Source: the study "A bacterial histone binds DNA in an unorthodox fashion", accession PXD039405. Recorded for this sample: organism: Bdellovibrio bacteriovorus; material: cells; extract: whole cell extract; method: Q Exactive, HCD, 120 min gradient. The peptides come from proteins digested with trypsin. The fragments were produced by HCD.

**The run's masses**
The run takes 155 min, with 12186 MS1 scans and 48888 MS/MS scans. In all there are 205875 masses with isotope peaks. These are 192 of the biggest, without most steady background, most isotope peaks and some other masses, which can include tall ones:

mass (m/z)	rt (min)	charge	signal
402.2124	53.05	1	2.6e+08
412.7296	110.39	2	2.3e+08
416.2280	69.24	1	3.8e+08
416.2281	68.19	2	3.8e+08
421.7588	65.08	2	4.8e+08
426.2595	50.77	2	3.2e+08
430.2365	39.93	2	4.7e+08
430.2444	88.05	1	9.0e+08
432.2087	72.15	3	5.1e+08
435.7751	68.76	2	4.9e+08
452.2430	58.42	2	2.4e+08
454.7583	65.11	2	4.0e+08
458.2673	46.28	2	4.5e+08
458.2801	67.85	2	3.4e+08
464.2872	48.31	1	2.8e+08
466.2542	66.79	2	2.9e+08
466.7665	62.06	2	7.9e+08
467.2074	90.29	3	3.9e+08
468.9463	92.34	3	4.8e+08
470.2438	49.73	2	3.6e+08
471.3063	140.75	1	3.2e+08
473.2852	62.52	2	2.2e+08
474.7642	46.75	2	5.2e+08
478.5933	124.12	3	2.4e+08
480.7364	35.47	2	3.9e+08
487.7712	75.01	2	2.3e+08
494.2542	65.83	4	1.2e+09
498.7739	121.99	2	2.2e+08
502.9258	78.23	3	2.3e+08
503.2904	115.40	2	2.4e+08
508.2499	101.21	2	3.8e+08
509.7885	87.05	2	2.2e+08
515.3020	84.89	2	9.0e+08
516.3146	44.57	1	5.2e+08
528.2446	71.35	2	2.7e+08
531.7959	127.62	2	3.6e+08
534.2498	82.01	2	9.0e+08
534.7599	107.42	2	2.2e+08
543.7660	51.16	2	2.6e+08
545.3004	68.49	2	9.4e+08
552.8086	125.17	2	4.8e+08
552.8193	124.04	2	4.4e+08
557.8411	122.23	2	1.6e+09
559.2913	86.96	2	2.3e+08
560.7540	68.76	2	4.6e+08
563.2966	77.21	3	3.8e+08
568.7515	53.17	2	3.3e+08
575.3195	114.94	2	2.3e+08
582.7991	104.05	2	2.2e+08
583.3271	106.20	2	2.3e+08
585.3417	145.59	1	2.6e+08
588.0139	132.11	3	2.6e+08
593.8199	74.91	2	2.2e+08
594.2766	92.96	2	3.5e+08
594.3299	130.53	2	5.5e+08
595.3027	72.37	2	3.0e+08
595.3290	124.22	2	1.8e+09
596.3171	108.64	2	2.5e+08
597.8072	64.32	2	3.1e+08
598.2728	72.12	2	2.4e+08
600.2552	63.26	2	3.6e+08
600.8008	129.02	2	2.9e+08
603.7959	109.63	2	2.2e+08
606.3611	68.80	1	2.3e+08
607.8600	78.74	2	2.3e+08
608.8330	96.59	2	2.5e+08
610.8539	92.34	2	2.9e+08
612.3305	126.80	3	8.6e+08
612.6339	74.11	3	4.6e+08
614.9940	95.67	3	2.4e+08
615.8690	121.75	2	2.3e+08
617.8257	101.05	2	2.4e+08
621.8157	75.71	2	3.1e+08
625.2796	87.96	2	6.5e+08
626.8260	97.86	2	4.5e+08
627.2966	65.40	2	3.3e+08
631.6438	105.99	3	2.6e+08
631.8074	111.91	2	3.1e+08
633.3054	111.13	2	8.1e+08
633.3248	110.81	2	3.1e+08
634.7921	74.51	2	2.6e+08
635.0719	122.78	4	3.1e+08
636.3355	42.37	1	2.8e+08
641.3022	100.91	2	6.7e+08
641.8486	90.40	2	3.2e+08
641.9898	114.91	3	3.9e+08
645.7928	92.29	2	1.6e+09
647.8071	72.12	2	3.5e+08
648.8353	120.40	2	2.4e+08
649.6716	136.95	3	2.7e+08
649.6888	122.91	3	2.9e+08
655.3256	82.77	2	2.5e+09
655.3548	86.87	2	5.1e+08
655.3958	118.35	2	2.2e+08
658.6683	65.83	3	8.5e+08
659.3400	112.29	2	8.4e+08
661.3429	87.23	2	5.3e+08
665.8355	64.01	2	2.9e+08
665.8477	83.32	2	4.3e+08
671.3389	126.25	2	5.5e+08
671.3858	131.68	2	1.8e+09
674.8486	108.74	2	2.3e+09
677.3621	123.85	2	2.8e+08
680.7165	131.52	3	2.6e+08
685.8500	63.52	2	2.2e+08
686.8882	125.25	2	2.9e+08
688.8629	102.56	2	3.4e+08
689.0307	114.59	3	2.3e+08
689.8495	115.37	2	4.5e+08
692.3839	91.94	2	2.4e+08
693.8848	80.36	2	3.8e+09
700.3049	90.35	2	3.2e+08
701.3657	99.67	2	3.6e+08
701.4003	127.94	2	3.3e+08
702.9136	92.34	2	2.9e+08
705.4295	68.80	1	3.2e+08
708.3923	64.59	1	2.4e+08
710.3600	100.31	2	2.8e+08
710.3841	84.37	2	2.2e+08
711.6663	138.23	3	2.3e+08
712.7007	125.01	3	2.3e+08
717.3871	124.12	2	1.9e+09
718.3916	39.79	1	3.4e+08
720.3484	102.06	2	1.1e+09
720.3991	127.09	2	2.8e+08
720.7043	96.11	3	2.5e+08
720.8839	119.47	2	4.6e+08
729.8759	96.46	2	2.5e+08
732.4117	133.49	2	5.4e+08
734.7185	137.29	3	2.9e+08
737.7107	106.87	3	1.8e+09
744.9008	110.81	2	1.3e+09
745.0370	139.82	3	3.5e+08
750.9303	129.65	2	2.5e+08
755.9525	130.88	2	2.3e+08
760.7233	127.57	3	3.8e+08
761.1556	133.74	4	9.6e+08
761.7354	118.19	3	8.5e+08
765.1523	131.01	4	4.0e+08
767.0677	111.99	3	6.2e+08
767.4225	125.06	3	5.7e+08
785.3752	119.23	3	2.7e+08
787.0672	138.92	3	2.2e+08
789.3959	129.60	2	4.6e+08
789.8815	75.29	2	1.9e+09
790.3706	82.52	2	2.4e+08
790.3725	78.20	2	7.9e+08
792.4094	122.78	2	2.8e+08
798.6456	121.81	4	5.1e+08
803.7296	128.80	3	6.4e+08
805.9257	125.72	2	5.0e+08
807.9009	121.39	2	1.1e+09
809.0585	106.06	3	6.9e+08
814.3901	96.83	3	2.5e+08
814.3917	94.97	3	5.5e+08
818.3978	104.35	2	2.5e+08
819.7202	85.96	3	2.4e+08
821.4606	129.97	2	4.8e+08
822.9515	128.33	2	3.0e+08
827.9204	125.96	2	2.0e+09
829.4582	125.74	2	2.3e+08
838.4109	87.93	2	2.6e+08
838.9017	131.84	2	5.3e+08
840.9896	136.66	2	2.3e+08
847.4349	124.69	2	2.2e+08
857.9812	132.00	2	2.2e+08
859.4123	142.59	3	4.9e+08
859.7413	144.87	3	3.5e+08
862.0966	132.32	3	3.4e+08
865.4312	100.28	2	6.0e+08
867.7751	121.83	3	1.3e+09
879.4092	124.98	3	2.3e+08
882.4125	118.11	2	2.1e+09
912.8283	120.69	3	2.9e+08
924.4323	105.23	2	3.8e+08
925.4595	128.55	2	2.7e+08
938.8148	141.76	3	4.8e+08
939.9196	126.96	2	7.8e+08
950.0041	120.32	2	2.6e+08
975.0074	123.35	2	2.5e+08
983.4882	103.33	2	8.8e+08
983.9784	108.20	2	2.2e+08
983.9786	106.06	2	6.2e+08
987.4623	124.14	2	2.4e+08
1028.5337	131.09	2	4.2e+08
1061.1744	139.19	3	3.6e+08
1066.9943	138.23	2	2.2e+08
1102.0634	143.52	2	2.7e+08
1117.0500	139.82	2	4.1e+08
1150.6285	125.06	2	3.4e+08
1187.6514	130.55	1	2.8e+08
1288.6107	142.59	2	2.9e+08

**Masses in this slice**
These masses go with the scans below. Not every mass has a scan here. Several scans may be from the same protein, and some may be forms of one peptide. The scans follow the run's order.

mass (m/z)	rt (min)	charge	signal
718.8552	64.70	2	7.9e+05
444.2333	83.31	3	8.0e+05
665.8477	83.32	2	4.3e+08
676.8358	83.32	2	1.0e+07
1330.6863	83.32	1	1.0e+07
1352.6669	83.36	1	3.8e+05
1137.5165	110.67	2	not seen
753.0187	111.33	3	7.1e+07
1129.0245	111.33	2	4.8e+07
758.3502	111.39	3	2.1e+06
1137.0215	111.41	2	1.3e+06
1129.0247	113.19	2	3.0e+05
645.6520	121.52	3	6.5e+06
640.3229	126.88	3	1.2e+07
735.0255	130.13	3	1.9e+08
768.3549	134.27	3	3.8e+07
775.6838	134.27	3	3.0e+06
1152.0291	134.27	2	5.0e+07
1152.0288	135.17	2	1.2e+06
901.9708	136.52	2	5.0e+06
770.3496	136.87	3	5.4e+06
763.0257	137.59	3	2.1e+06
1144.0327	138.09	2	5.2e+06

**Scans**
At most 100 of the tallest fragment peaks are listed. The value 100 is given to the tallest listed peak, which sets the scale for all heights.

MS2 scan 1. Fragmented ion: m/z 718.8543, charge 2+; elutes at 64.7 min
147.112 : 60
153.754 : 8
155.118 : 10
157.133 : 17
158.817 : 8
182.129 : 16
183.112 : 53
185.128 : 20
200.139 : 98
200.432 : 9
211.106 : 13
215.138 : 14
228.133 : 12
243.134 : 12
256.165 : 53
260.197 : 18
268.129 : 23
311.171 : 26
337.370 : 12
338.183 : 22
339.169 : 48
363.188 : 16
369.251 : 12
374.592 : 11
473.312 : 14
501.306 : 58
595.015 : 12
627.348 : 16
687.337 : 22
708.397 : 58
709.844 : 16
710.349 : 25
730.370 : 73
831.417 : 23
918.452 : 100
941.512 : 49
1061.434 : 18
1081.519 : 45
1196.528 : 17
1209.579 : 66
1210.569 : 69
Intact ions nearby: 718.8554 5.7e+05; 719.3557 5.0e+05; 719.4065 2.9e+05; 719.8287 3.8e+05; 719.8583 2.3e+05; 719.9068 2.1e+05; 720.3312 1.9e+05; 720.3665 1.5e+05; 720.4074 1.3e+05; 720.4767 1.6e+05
First choice: QVGAYSDENNVIK (99%)
Source protein: Flagellin (fliC1, Q5W1M9)
Assigned peaks:
- y1, 147.112
- a2, 200.139
- b2-NH3, 211.106
- b2, 228.133
- y2, 260.197
- b3-NH3, 268.129
- b4-H2O, 338.183
- b4-NH3, 339.169
- y4, 473.312
- parent-H2O(2+), 709.844
- parent-NH3(2+), 710.349
- y7, 831.417
- y8, 918.452
- b10-NH3, 1061.434
- y9, 1081.519
- y11, 1209.579

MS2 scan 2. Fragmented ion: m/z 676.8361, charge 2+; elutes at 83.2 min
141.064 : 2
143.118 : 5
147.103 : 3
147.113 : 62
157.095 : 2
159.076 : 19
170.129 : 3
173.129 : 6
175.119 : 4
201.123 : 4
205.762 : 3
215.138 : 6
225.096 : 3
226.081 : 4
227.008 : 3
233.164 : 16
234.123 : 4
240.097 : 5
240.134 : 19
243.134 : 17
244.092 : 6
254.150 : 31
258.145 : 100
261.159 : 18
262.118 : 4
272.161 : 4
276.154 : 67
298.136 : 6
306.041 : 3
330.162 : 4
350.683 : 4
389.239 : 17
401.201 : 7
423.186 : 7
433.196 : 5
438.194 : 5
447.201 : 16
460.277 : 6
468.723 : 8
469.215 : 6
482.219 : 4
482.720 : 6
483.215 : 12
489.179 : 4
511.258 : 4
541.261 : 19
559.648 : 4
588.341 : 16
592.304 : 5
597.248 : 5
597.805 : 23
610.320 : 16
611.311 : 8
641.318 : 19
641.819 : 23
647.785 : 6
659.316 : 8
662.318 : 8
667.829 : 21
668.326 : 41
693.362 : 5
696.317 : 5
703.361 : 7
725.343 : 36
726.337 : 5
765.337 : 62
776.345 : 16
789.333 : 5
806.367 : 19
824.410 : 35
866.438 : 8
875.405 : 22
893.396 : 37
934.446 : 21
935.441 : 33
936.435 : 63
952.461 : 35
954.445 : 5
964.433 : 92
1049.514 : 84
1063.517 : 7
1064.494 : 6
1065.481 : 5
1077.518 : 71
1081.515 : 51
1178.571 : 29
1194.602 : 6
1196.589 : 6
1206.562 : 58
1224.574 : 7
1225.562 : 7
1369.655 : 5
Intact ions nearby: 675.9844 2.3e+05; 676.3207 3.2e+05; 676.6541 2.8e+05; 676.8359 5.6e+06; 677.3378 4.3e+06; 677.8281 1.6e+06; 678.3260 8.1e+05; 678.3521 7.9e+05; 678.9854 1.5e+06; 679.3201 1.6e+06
First choice: ASLEQVDQAIEK with a sodium ion in place of a proton (+21.982 Da); the site is not settled (90%)
Source protein: Flagellin (fliC1, Q5W1M9)
Assigned peaks:
- b2-H2O, 141.064
- y1, 147.113
- b2, 159.076
- internal SL-CO, 173.129
- internal SL, 201.123
- internal LE-CO, 215.138
- internal LE, 243.134
- b3-H2O, 254.150
- y2-H2O, 258.145
- b3, 272.161
- y2, 276.154
- y3, 389.239
- b4, 401.201
- y4, 460.277
- y9(2+), 541.261
- y5, 588.341
- y10(2+), 597.805
- b6-H2O, 610.320
- y11(2+), 641.318
- y11(2+) 13C, 641.819
- parent-H2O(2+), 667.829
- parent-NH3(2+), 668.326
- y6, 725.343
- b7, 765.337
- y7, 824.410
- b8, 893.396
- y8-NH3, 935.441
- a9, 936.435
- y8, 952.461
- b9, 964.433
- y9-NH3, 1064.494
- b10, 1077.518
- y9, 1081.515
- a11, 1178.571
- y10, 1194.602
- b11, 1206.562

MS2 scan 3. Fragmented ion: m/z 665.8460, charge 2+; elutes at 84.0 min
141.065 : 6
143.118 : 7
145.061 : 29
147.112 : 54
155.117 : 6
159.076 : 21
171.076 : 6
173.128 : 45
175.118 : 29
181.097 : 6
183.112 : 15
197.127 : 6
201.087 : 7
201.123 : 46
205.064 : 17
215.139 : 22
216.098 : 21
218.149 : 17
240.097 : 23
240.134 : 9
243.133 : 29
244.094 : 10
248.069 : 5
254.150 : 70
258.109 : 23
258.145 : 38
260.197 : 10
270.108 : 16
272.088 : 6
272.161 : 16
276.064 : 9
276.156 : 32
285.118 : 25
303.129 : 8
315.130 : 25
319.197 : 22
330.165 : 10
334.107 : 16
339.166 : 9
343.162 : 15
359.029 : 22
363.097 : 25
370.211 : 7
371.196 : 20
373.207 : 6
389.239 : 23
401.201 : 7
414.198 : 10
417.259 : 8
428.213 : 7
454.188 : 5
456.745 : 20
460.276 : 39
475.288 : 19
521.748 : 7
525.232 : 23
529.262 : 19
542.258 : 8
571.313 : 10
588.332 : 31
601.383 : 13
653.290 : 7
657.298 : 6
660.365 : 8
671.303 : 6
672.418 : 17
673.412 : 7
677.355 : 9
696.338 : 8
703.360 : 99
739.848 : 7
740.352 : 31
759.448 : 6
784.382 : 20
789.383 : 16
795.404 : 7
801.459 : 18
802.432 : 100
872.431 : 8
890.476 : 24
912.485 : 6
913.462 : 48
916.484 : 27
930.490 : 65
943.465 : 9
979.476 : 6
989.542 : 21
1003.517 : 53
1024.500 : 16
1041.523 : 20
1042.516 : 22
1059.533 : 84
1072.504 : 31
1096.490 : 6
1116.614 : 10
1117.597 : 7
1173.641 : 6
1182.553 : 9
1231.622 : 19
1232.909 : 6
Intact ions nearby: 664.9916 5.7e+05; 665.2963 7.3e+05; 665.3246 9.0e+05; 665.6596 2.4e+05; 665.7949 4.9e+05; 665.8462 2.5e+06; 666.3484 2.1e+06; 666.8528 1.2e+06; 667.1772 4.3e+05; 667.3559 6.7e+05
Against scan 2, this peptide measures about 21.98 Da lighter. Shared peaks include that scan's b2, b3, b4, y1, y2, y3, y4 and y5. Moved by the same mass: scan 2's y6 to 703.360, y7 to 802.432, y8 to 930.490, y9 to 1059.533.
First choice: ASLEQVDQAIEK (99%)
Source protein: Flagellin (fliC1, Q5W1M9)
Assigned peaks:
- b2-H2O, 141.065
- y1, 147.112
- b2, 159.076
- internal SL-CO, 173.128
- internal SL-H2O, 183.112
- internal SL, 201.123
- internal LE-CO, 215.139
- internal DQ-CO, 216.098
- internal EQ-H2O, 240.097
- internal LE, 243.133
- internal DQ, 244.094
- b3-H2O, 254.150
- internal EQ, 258.109
- y2-H2O, 258.145
- b3, 272.161
- y2, 276.156
- internal DQA, 315.130
- internal SLE, 330.165
- internal QVD, 343.162
- a4, 373.207
- y3, 389.239
- b4, 401.201
- internal VDQA, 414.198
- internal DQAI, 428.213
- y8-H2O(2+), 456.745
- y4, 460.276
- y9-NH3(2+), 521.748
- b5, 529.262
- y5-NH3, 571.313
- y5, 588.332
- y6, 703.360
- y7, 802.432
- y8-H2O, 912.485
- y8-NH3, 913.462
- y8, 930.490
- y9-H2O, 1041.523
- y9-NH3, 1042.516
- y9, 1059.533

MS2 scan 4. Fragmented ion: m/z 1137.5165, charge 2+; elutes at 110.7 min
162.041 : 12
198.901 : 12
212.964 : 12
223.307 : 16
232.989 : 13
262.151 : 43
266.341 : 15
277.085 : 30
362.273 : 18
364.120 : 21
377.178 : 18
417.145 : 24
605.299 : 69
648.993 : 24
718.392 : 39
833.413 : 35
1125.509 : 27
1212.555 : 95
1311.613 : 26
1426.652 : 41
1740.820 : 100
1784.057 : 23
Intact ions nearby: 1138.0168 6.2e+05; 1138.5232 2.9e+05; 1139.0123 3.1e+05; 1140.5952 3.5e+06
First choice: M(ox)ESAVSNLDVSYEN(deam)LSAANSR (85%); M(ox)ESAVSNLDVSYENLSAAN(deam)SR (15%)
Same sequence; the site is what is uncertain.
Source protein: Flagellin (fliC1, Q5W1M9)
Assigned peaks (first sequence):
- y2, 262.151
- b2, 277.085
- b3, 364.120
- b4-H2O, 417.145
- y6, 605.299
- y7, 718.392
- y8, 833.413
- y10, 1125.509
- y11, 1212.555
- y12, 1311.613
- y13, 1426.652
- y16, 1740.820

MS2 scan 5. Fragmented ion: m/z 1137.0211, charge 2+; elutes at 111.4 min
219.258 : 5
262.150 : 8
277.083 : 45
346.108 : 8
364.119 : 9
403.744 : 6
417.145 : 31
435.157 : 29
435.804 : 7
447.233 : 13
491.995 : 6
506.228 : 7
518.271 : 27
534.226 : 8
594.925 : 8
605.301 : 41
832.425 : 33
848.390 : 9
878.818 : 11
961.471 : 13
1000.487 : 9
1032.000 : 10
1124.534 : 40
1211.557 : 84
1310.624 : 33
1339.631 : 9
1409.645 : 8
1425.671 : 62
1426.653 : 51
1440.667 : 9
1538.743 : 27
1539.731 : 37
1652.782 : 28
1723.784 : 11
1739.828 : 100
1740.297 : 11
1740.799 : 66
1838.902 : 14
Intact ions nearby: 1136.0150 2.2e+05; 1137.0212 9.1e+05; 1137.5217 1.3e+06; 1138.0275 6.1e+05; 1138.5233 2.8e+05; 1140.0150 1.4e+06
Compared with scan 4, the neutral mass is about 0.99 Da lighter. Recurring here: that scan's b2, b3, y2 and y6. Moved by the same mass: that scan's y8 to 832.425, y10 to 1124.534, y11 to 1211.557, y12 to 1310.624, y13 to 1425.671.
First choice: M(ox)ESAVSNLDVSYENLSAANSR (99%)
Source protein: Flagellin (fliC1, Q5W1M9)
Assigned peaks:
- y2, 262.150
- b2, 277.083
- b3-H2O, 346.108
- b3, 364.119
- b4-H2O, 417.145
- b4, 435.157
- y4, 447.233
- a5, 506.228
- y5, 518.271
- b5, 534.226
- y6, 605.301
- y8, 832.425
- b8, 848.390
- y9, 961.471
- y10, 1124.534
- y11, 1211.557
- y12, 1310.624
- y13, 1425.671
- y14, 1538.743
- y15, 1652.782
- y16, 1739.828
- y17, 1838.902

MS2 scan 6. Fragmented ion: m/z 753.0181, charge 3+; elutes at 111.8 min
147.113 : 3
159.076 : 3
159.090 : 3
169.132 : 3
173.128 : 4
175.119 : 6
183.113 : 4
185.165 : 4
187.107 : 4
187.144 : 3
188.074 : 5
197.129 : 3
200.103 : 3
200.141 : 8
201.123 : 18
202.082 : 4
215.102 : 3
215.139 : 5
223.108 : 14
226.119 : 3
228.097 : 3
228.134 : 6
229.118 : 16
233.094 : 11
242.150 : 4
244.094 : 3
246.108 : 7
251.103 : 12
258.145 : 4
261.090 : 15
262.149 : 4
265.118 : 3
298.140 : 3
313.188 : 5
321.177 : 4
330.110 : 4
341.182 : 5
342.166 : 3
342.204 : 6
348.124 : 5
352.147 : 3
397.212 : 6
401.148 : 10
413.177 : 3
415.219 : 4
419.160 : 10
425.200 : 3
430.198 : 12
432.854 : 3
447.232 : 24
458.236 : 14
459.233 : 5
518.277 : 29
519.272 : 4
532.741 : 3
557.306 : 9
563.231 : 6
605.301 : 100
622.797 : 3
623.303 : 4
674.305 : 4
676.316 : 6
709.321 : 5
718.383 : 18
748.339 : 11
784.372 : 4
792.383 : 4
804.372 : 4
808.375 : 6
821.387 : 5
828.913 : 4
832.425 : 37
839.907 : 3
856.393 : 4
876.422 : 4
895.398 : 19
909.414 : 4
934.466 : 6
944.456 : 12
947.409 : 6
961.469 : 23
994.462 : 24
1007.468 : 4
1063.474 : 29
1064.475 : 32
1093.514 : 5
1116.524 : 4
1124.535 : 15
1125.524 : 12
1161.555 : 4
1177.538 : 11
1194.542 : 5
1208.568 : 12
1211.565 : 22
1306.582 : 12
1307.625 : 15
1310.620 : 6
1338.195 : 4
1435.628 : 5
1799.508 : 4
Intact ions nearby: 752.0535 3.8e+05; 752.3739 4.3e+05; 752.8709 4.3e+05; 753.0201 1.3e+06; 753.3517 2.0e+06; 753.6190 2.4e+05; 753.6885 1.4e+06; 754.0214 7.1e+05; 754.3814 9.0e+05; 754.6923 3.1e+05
Relative to scan 5, this peptide measures about 16.00 Da lighter. Recurring here: scan 5's y2, y4, y6, y8, y9, y10, y11 and y12. Shifted by that mass: scan 5's b2 to 261.090, b3 to 348.124, b4 to 419.160.
First choice: MESAVSNLDVSYENLSAANSR (99%)
Source protein: Flagellin (fliC1, Q5W1M9)
Assigned peaks:
- internal SA, 159.076
- internal LS-CO, 173.128
- y1, 175.119
- internal LS-H2O, 183.113
- internal VS, 187.107
- internal NL-CO, 200.141
- internal LS, 201.123
- internal SN, 202.082
- internal DV, 215.102
- internal SY-CO, 223.108
- internal NL, 228.134
- internal LD, 229.118
- a2, 233.094
- internal EN, 244.094
- internal SY, 251.103
- internal SAV, 258.145
- b2, 261.090
- y2, 262.149
- b3-H2O, 330.110
- b3, 348.124
- b4-H2O, 401.148
- internal LDVS, 415.219
- b4, 419.160
- y4, 447.232
- y6, 605.301
- y7, 718.383
- y8, 832.425
- b9, 947.409
- y9, 961.469
- y10, 1124.535
- y11-NH3, 1194.542
- y11, 1211.565
- y12, 1310.620

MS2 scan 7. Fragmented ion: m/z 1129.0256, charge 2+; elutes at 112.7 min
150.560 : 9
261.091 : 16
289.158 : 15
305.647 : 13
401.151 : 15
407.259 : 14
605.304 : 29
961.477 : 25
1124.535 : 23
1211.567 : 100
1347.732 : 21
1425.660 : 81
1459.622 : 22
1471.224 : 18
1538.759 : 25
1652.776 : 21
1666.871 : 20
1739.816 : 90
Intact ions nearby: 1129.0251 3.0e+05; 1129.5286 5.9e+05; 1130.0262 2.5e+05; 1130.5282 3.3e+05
Same neutral mass as scan 6, at another charge. Shared peaks include scan 6's b2, y6, y9, y10 and y11.
First choice: MESAVSNLDVSYENLSAANSR (90%)
Source protein: Flagellin (fliC1, Q5W1M9)
Assigned peaks:
- b2, 261.091
- b4-H2O, 401.151
- y6, 605.304
- y9, 961.477
- y10, 1124.535
- y11, 1211.567
- y13, 1425.660
- y14, 1538.759
- b15, 1652.776
- y16, 1739.816

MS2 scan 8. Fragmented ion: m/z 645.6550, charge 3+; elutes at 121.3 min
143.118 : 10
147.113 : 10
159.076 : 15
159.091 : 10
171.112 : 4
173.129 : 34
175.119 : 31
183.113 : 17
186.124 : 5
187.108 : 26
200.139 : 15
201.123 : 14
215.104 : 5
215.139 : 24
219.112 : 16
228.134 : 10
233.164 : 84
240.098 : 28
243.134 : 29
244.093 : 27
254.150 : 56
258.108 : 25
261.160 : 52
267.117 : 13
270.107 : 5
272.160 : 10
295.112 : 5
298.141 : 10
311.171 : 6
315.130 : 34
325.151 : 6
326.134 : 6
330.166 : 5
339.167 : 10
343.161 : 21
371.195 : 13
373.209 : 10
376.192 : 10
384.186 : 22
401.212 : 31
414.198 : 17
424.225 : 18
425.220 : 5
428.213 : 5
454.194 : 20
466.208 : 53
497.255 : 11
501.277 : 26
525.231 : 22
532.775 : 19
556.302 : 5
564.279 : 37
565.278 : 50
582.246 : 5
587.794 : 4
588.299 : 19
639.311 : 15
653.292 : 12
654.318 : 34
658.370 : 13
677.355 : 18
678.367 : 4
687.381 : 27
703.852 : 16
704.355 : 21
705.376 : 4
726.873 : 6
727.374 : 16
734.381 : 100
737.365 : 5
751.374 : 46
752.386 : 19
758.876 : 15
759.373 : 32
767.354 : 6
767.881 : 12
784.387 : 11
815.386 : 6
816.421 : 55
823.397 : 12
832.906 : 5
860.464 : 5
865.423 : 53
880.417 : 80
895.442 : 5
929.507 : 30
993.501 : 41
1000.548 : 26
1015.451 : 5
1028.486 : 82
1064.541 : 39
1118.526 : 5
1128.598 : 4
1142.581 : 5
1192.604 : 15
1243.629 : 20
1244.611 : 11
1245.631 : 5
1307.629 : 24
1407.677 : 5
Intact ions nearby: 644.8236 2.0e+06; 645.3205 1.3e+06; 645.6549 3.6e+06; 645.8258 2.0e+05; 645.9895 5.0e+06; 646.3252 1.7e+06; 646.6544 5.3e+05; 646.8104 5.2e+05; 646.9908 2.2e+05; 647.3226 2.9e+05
Relative to scan 3, this peptide measures about 604.27 Da heavier. Recurring here: that scan's b2 and b3. Shifted by that mass: that scan's y1 to 751.374 (y6 here), y2 to 880.417 (y7 here), y3 to 993.501 (y8 here), y4 to 1064.541 (y9 here), y5 to 1192.604 (y10 here).
First choice: ASLEQVDQAIEK(cm)VSGM(ox)R (75%)
Source protein: Flagellin (fliC1, Q5W1M9), if the peptide is right
Assigned peaks:
- b2, 159.076
- y1, 175.119
- b3-H2O, 254.150
- b3, 272.160
- internal DQA, 315.130
- internal SLE, 330.166
- internal QVD, 343.161
- internal LEQ, 371.195
- internal K(cm)VS, 373.209
- y6(2+), 376.192
- internal VDQA, 414.198
- internal DQAI, 428.213
- y4, 466.208
- y8(2+), 497.255
- y5-CH4SO, 501.277
- y9(2+), 532.775
- y5, 565.278
- y10-H2O(2+), 587.794
- y11(2+), 654.318
- y6-CH4SO, 687.381
- y12(2+), 703.852
- y12(2+) 13C, 704.355
- y6, 751.374
- y13-H2O(2+), 758.876
- y13-NH3(2+), 759.373
- y13(2+), 767.881
- y7-CH4SO, 816.421
- y14-H2O(2+), 823.397
- y7, 880.417
- y8-CH4SO, 929.507
- y8, 993.501
- y9-CH4SO, 1000.548
- y9, 1064.541
- y10-CH4SO, 1128.598
- y10, 1192.604
- y11-CH4SO, 1243.629
- y11, 1307.629

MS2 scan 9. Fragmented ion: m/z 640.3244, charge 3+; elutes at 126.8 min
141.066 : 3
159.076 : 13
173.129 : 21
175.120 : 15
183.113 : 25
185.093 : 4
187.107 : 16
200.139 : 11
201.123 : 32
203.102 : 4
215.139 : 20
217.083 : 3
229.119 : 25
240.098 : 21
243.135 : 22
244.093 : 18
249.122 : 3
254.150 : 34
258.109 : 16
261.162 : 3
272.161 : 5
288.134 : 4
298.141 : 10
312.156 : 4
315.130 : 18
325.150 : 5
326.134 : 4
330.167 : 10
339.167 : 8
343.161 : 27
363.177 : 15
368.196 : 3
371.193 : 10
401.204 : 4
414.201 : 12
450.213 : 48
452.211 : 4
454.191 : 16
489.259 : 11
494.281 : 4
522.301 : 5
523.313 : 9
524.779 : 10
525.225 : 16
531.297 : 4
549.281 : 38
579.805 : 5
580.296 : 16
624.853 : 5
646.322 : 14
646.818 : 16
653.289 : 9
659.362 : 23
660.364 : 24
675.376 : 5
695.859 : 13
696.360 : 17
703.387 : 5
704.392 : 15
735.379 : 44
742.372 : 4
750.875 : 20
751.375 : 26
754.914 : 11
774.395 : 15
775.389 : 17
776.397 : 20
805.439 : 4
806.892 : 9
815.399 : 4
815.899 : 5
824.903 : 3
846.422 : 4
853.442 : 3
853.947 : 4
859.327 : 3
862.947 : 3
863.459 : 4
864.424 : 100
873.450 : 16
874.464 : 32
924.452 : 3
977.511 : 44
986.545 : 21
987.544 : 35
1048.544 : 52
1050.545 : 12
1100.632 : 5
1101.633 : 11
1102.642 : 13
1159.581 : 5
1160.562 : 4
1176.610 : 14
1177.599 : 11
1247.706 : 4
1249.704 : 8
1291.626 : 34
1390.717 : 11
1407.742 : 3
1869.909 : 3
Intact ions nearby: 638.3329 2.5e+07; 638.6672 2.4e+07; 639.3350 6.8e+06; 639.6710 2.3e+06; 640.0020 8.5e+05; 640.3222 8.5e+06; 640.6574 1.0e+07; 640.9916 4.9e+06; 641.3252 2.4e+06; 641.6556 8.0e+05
Against scan 3, this peptide measures about 588.27 Da heavier. The peaks in common include that scan's b2, b3 and b4. Moved by the same mass: scan 3's y1 to 735.379 (y6 here), y2 to 864.424 (y7 here), y3 to 977.511 (y8 here), y4 to 1048.544 (y9 here), y5 to 1176.610 (y10 here).
First choice: ASLEQVDQAIEK(cm)VSGMR (75%)
Source protein: Flagellin (fliC1, Q5W1M9), if the peptide is right
Assigned peaks:
- b2-H2O, 141.066
- b2, 159.076
- internal SL-CO, 173.129
- y1, 175.120
- internal SL-H2O, 183.113
- internal VS, 187.107
- internal SL, 201.123
- internal LE-CO, 215.139
- internal EQ-H2O, 240.098
- internal LE, 243.135
- internal DQ, 244.093
- b3-H2O, 254.150
- internal EQ, 258.109
- b3, 272.161
- internal SLE-H2O, 312.156
- internal DQA, 315.130
- internal SLE, 330.167
- internal QVD, 343.161
- y3, 363.177
- y6(2+), 368.196
- internal LEQ, 371.193
- b4, 401.204
- internal VDQA, 414.201
- y4, 450.213
- y8(2+), 489.259
- y9(2+), 524.779
- y5, 549.281
- y10-H2O(2+), 579.805
- y10-NH3(2+), 580.296
- y11(2+), 646.322
- y11(2+) 13C, 646.818
- y12(2+), 695.859
- y12(2+) 13C, 696.360
- y6, 735.379
- y13-H2O(2+), 750.875
- y13-NH3(2+), 751.375
- y14-H2O(2+), 815.399
- y14-NH3(2+), 815.899
- y7-H2O, 846.422
- y7, 864.424
- y16(2+), 924.452
- y8, 977.511
- y9, 1048.544
- y10-NH3, 1159.581
- y10, 1176.610
- y11, 1291.626
- y12, 1390.717

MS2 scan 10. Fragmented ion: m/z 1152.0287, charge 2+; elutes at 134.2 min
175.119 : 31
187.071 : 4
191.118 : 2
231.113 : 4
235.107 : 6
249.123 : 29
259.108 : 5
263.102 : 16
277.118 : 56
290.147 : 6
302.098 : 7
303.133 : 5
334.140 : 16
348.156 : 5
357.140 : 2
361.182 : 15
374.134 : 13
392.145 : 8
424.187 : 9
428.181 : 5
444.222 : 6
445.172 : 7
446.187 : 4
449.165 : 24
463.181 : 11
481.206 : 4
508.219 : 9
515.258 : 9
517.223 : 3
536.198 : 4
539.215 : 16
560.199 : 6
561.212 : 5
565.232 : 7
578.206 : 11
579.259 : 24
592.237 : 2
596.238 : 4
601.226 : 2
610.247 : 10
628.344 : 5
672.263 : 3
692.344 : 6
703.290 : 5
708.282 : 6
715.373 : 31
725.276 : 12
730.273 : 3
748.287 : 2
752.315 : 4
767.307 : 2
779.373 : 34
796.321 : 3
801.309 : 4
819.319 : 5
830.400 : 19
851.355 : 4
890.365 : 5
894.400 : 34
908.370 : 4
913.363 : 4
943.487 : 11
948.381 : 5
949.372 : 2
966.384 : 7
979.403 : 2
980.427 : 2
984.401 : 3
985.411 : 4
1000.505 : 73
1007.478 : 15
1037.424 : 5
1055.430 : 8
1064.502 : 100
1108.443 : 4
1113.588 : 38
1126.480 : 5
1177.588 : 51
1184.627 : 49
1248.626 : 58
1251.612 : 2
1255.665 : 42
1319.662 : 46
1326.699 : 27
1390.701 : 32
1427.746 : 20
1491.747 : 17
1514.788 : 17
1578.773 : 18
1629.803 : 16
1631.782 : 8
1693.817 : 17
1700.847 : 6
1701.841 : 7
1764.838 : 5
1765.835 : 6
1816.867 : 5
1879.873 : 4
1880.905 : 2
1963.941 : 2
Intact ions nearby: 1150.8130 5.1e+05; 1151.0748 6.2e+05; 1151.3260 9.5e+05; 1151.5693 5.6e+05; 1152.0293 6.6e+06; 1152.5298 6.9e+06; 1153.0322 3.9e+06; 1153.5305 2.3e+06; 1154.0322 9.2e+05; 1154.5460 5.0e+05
First choice: FEFDADSTAAALGIDSIAM(ox)ADR (99%)
Source protein: Flagellin (fliC1, Q5W1M9)
Assigned peaks:
- y1, 175.119
- internal DA, 187.071
- internal FD-CO, 235.107
- a2, 249.123
- b2-H2O, 259.108
- internal FD, 263.102
- b2, 277.118
- y2, 290.147
- internal DAD, 302.098
- internal FDA, 334.140
- y3, 361.182
- internal EFD-H2O, 374.134
- internal EFD, 392.145
- b3, 424.187
- y4-CH4SO, 444.222
- internal FDAD, 449.165
- internal EFDA, 463.181
- y4, 508.219
- y5-CH4SO, 515.258
- b4, 539.215
- y5, 579.259
- b5-H2O, 592.237
- b5, 610.247
- y6-CH4SO, 628.344
- y6, 692.344
- y7-CH4SO, 715.373
- b6, 725.276
- y7, 779.373
- y8-CH4SO, 830.400
- y8, 894.400
- b8, 913.363
- y9-CH4SO, 943.487
- b9-H2O, 966.384
- b9, 984.401
- y10-CH4SO, 1000.505
- y9, 1007.478
- b10-H2O, 1037.424
- b10, 1055.430
- y10, 1064.502
- b11-H2O, 1108.443
- y11-CH4SO, 1113.588
- b11, 1126.480
- y11, 1177.588
- y12-CH4SO, 1184.627
- y12, 1248.626
- y13-CH4SO, 1255.665
- y13, 1319.662
- y14-CH4SO, 1326.699
- y14, 1390.701
- y15-CH4SO, 1427.746
- y15, 1491.747
- y16-CH4SO, 1514.788
- y16, 1578.773
- y17-CH4SO, 1629.803
- y17, 1693.817
- y18-CH4SO, 1700.847
- y18-CH4SO 13C, 1701.841
- y18, 1764.838
- y18 13C, 1765.835
- y19, 1879.873

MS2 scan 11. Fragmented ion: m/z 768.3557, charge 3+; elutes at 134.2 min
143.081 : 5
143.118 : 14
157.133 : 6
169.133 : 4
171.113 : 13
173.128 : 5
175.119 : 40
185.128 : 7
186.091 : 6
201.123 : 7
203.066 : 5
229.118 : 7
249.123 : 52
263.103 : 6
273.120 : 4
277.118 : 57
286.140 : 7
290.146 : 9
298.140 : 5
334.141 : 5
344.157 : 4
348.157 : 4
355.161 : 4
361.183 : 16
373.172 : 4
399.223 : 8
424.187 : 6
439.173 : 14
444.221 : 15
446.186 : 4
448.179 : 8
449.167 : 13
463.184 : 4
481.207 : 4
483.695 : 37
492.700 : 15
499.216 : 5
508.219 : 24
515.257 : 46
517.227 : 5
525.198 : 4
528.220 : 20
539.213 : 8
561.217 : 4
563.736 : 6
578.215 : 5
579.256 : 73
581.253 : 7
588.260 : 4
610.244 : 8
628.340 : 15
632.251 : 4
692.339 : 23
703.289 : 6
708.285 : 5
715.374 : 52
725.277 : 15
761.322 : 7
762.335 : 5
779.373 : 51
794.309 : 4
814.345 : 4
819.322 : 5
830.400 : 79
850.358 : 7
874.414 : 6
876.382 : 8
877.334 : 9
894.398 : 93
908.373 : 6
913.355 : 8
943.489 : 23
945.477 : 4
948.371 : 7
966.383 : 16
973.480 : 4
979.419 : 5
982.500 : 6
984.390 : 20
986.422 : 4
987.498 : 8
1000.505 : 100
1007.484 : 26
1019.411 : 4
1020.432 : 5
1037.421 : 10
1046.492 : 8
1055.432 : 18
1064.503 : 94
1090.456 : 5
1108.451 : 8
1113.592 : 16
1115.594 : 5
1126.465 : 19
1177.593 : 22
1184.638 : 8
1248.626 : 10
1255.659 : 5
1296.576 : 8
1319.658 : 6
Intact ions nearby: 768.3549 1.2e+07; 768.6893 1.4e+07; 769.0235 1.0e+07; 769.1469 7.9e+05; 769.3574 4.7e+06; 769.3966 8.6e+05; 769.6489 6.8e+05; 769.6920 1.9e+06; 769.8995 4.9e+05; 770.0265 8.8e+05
Same neutral mass as scan 10, in a different charge state and at about the same time. The peaks in common include that scan's y6, y7, y8, y9, y10, y11, y12 and y13.
First choice: FEFDADSTAAALGIDSIAM(ox)ADR (99%)
Source protein: Flagellin (fliC1, Q5W1M9)
Assigned peaks:
- internal AA, 143.081
- internal LG-CO, 143.118
- internal AL-CO, 157.133
- internal LG, 171.113
- internal SI-CO, 173.128
- y1, 175.119
- internal AL, 185.128
- internal SI, 201.123
- internal DS, 203.066
- internal ID, 229.118
- a2, 249.123
- internal FD, 263.103
- y2-NH3, 273.120
- b2, 277.118
- internal GID, 286.140
- y2, 290.146
- internal FDA, 334.141
- y3-NH3, 344.157
- y3, 361.183
- internal GIDS, 373.172
- internal LGID, 399.223
- b3, 424.187
- y4-CH4SO, 444.221
- internal FDAD, 449.167
- internal EFDA, 463.184
- y4, 508.219
- y5-CH4SO, 515.257
- b4, 539.213
- y5, 579.256
- b5, 610.244
- y6-CH4SO, 628.340
- y6, 692.339
- y7-CH4SO, 715.374
- b6, 725.277
- y7, 779.373
- y8-CH4SO, 830.400
- y18-NH3(2+), 874.414
- y8-H2O, 876.382
- y8, 894.398
- b8, 913.355
- y9-CH4SO, 943.489
- b9-H2O, 966.383
- b9, 984.390
- y10-CH4SO, 1000.505
- y9, 1007.484
- b10-H2O, 1037.421
- y10-H2O, 1046.492
- b10, 1055.432
- y10, 1064.503
- b11-H2O, 1108.451
- y11-CH4SO, 1113.592
- b11, 1126.465
- y11, 1177.593
- y12, 1248.626
- y13-CH4SO, 1255.659
- b13, 1296.576
- y13, 1319.658

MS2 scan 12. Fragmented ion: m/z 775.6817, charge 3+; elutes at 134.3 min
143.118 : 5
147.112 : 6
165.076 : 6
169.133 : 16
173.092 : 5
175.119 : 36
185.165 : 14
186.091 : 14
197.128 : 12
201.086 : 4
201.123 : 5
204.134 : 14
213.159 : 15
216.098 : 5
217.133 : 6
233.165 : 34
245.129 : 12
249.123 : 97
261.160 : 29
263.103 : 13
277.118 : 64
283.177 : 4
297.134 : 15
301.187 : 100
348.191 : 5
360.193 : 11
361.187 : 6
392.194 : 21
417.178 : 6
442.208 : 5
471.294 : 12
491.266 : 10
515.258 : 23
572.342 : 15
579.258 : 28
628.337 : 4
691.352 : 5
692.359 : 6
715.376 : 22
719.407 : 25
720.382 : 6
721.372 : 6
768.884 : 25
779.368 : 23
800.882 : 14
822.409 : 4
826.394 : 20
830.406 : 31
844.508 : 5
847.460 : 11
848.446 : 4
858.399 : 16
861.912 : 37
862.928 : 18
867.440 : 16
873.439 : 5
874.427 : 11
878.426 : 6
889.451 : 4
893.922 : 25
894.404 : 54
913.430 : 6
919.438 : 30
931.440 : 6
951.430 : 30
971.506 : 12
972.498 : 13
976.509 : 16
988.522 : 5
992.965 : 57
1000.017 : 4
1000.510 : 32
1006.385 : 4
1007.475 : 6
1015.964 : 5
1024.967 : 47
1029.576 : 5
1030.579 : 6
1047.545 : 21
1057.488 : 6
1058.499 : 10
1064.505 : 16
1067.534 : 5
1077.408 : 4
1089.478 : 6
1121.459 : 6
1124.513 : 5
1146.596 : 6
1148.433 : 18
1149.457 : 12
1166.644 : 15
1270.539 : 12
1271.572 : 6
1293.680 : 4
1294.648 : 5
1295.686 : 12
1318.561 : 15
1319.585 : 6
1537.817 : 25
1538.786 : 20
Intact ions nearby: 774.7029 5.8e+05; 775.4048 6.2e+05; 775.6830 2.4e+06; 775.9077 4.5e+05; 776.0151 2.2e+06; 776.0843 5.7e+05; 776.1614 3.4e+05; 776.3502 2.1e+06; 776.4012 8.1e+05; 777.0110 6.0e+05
Compared with scan 11, this peptide measures about 21.98 Da heavier. The peaks in common include that scan's b2, y1, y3, y5, y7, y8, y9 and y10. Shifted by that mass: that scan's b9 to 1006.385, b10 to 1077.408, b11 to 1148.433, b13 to 1318.561.
First choice: FEFDADSTAAALGIDSIAM(ox)ADR with a sodium ion in place of a proton (+21.982 Da) (unlocalised) (90%)
Source protein: Flagellin (fliC1, Q5W1M9)
Assigned peaks:
- y1, 175.119
- a2, 249.123
- b2, 277.118
- y3, 361.187
- y5-CH4SO, 515.258
- y5, 579.258
- y7-CH4SO, 715.376
- y7, 779.368
- y17-CH4SO(2+), 826.394
- y8-CH4SO, 830.406
- y17(2+), 858.399
- y18-CH4SO(2+), 861.912
- y18(2+), 893.922
- y8, 894.404
- y19-CH4SO(2+), 919.438
- y19(2+), 951.430
- y20-CH4SO(2+), 992.965
- y10-CH4SO, 1000.510
- b9, 1006.385
- y9, 1007.475
- y20-H2O(2+), 1015.964
- y20(2+), 1024.967
- y21-CH4SO(2+), 1057.488
- y10, 1064.505
- b10, 1077.408
- y21(2+), 1089.478
- b11, 1148.433
- b13, 1318.561

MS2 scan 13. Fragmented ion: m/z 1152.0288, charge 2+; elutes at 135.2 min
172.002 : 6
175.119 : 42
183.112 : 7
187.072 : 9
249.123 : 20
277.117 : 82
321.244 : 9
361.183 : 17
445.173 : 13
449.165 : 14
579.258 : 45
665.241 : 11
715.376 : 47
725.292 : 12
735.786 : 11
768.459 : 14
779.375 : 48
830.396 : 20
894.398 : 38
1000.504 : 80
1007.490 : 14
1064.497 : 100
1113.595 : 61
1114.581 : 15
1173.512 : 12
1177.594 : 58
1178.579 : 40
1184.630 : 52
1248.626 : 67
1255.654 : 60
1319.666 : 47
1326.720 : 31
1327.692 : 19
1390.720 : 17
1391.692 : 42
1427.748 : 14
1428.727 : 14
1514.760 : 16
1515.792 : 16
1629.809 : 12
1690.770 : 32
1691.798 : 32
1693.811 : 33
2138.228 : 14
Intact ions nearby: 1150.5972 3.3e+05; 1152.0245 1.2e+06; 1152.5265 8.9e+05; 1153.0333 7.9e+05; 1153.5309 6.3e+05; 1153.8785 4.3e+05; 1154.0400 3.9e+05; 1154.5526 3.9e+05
The same precursor as scan 10. Recurring here: that scan's y8, y9, y10, y11, y12, y13, y14 and y17.
First choice: FEFDADSTAAALGIDSIAM(ox)ADR (99%)
Source protein: Flagellin (fliC1, Q5W1M9)
Assigned peaks:
- y1, 175.119
- internal DA, 187.072
- a2, 249.123
- b2, 277.117
- y3, 361.183
- internal FDAD, 449.165
- y5, 579.258
- y7-CH4SO, 715.376
- b6, 725.292
- y7, 779.375
- y8, 894.398
- y10-CH4SO, 1000.504
- y9, 1007.490
- y10, 1064.497
- y11-CH4SO, 1113.595
- y11, 1177.594
- y12-CH4SO, 1184.630
- y12, 1248.626
- y13, 1319.666
- y14, 1390.720
- y15-CH4SO, 1427.748
- y17-CH4SO, 1629.809
- y17, 1693.811

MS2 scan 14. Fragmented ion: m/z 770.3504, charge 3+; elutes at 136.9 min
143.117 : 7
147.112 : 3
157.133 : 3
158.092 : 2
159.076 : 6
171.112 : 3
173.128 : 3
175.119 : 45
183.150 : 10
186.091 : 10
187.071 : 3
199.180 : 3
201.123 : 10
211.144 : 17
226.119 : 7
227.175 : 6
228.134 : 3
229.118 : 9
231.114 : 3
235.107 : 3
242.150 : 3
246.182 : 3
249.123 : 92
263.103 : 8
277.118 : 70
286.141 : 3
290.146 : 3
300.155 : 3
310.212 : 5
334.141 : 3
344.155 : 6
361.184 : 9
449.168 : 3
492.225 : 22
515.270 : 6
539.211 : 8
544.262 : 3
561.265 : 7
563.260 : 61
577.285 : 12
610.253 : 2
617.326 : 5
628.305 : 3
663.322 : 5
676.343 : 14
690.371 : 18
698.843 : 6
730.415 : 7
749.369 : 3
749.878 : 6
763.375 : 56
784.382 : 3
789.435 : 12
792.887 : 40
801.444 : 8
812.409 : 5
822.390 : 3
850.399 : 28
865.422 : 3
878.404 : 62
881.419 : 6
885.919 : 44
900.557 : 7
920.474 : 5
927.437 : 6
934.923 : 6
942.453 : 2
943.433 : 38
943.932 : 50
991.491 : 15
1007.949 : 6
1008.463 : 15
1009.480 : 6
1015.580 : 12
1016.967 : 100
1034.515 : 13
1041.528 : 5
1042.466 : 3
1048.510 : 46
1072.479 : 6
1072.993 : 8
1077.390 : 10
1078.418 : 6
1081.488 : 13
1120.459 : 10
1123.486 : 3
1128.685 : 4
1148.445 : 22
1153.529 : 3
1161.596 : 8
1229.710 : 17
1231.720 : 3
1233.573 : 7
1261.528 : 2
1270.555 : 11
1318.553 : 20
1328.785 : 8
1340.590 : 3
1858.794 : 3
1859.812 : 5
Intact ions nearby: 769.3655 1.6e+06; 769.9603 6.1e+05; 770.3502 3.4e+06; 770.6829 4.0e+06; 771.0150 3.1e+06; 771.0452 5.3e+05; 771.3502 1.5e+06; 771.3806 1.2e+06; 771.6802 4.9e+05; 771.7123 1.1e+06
First choice: not identified

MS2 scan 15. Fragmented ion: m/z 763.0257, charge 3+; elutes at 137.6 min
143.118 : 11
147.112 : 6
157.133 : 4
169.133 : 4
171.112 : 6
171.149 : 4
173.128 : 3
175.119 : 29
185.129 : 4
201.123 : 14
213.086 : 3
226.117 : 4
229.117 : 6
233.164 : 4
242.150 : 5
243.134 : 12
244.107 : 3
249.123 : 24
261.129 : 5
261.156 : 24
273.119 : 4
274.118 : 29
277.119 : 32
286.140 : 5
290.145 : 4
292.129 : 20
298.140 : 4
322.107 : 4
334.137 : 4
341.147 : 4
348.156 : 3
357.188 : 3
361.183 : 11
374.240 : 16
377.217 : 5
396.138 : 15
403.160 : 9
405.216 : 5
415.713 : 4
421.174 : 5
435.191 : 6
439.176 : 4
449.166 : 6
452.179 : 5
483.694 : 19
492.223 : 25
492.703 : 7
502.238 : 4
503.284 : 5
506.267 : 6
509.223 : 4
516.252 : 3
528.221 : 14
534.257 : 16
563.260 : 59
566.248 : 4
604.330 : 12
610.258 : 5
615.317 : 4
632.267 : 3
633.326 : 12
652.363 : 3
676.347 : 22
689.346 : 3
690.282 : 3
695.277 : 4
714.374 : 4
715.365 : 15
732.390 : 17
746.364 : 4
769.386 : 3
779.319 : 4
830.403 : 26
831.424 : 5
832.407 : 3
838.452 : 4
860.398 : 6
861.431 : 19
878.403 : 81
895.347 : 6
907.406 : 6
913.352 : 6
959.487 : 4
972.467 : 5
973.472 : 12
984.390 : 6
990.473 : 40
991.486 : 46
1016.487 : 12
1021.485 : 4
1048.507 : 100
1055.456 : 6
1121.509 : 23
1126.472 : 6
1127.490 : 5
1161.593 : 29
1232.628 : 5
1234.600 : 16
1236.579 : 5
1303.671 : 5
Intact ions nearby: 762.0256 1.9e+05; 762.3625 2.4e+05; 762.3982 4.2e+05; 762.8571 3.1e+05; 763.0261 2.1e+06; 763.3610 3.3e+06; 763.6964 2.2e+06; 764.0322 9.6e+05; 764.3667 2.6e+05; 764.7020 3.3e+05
Against scan 10, this peptide measures about 15.99 Da lighter. Recurring here: scan 10's b2, b5, b8, b9, b11, y1, y2 and y3. Moved by the same mass: scan 10's y4 to 492.223, y5 to 563.260, y6 to 676.347, y8 to 878.403, y9 to 991.486.
First choice: FEFDADSTAAALGIDSIAMADR (99%)
Source protein: Flagellin (fliC1, Q5W1M9)
Assigned peaks:
- internal LG-CO, 143.118
- internal AL-CO, 157.133
- internal LG, 171.112
- internal SI-CO, 173.128
- y1, 175.119
- internal AL, 185.129
- internal SI, 201.123
- internal ID, 229.117
- internal ALG, 242.150
- a2, 249.123
- y2-NH3, 273.119
- b2, 277.119
- internal GID, 286.140
- y2, 290.145
- internal FDA, 334.137
- y3, 361.183
- internal FDAD, 449.166
- y4, 492.223
- y10-NH3(2+), 516.252
- y5, 563.260
- b5, 610.258
- y6, 676.347
- y17-H2O(2+), 830.403
- y8-H2O, 860.398
- y8, 878.403
- b8-H2O, 895.347
- b8, 913.352
- y9-H2O, 973.472
- b9, 984.390
- y9, 991.486
- y10, 1048.507
- b11, 1126.472
- y11, 1161.593
- y12, 1232.628
- y13, 1303.671

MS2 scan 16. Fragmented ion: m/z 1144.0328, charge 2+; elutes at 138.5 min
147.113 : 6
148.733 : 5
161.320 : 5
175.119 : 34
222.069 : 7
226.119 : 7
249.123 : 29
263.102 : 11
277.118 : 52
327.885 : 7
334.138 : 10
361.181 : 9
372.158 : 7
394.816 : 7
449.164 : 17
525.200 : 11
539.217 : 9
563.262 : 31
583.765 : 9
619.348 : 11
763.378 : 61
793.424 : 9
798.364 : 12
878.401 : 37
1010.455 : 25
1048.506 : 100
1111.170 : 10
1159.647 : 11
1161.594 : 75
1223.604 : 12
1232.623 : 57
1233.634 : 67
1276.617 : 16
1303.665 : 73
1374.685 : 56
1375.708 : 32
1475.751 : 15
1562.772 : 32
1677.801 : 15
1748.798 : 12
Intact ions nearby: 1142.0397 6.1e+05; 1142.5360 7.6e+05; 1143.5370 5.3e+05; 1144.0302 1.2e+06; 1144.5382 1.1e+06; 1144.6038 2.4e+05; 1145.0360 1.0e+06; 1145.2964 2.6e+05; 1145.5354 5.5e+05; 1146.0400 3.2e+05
Same neutral mass as scan 15, at another charge. The peaks in common include scan 15's y1, y3, y5, y8, y10, y11, y12 and y13.
First choice: FEFDADSTAAALGIDSIAMADR (99%)
Source protein: Flagellin (fliC1, Q5W1M9)
Assigned peaks:
- y1, 175.119
- a2, 249.123
- internal FD, 263.102
- b2, 277.118
- internal FDA, 334.138
- y3, 361.181
- internal FDAD, 449.164
- b4, 539.217
- y5, 563.262
- y7, 763.378
- y8, 878.401
- y10, 1048.506
- y11, 1161.594
- y12, 1232.623
- y12 13C, 1233.634
- y13, 1303.665
- y14, 1374.685
- y15, 1475.751
- y16, 1562.772
- y17, 1677.801

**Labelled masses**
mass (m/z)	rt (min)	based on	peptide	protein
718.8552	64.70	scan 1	QVGAYSDENNVIK	fliC1
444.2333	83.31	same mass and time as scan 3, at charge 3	ASLEQVDQAIEK	fliC1
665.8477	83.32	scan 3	ASLEQVDQAIEK	fliC1
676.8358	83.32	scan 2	ASLEQVDQAIEK plus a sodium ion in place of a proton (+21.982 Da), site not determined	fliC1
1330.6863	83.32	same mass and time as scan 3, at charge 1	ASLEQVDQAIEK	fliC1
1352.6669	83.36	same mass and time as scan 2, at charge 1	ASLEQVDQAIEK with a sodium ion in place of a proton (+21.982 Da) (unlocalised)	fliC1
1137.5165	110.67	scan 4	M(ox)ESAVSNLDVSYEN(deam)LSAANSR (site uncertain)	fliC1
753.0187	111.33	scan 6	MESAVSNLDVSYENLSAANSR	fliC1
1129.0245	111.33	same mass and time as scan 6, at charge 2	MESAVSNLDVSYENLSAANSR	fliC1
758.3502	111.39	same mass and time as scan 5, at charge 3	M(ox)ESAVSNLDVSYENLSAANSR	fliC1
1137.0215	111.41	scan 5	M(ox)ESAVSNLDVSYENLSAANSR	fliC1
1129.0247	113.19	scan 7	MESAVSNLDVSYENLSAANSR	fliC1
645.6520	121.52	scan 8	ASLEQVDQAIEK(cm)VSGM(ox)R (uncertain)	fliC1, if the peptide is right
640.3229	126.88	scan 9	ASLEQVDQAIEK(cm)VSGMR (uncertain)	fliC1, if the peptide is right
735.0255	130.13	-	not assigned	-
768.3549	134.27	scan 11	FEFDADSTAAALGIDSIAM(ox)ADR	fliC1
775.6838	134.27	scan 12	FEFDADSTAAALGIDSIAM(ox)ADR plus a sodium ion in place of a proton (+21.982 Da), site not determined	fliC1
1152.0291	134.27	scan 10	FEFDADSTAAALGIDSIAM(ox)ADR	fliC1
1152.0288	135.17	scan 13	FEFDADSTAAALGIDSIAM(ox)ADR	fliC1
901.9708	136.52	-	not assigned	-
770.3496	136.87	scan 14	not assigned	-
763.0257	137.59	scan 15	FEFDADSTAAALGIDSIAMADR	fliC1
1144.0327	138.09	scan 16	FEFDADSTAAALGIDSIAMADR	fliC1

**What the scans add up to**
- Scans 1, 2, 3, 4, 5, 6, 7, 10, 11, 12, 13, 15 and 16: 4 peptides of Flagellin (fliC1, Q5W1M9). These scans cover residues 148-182, 187-198 and 213-233 of its 274 residues. Scans 8 and 9 may belong here too.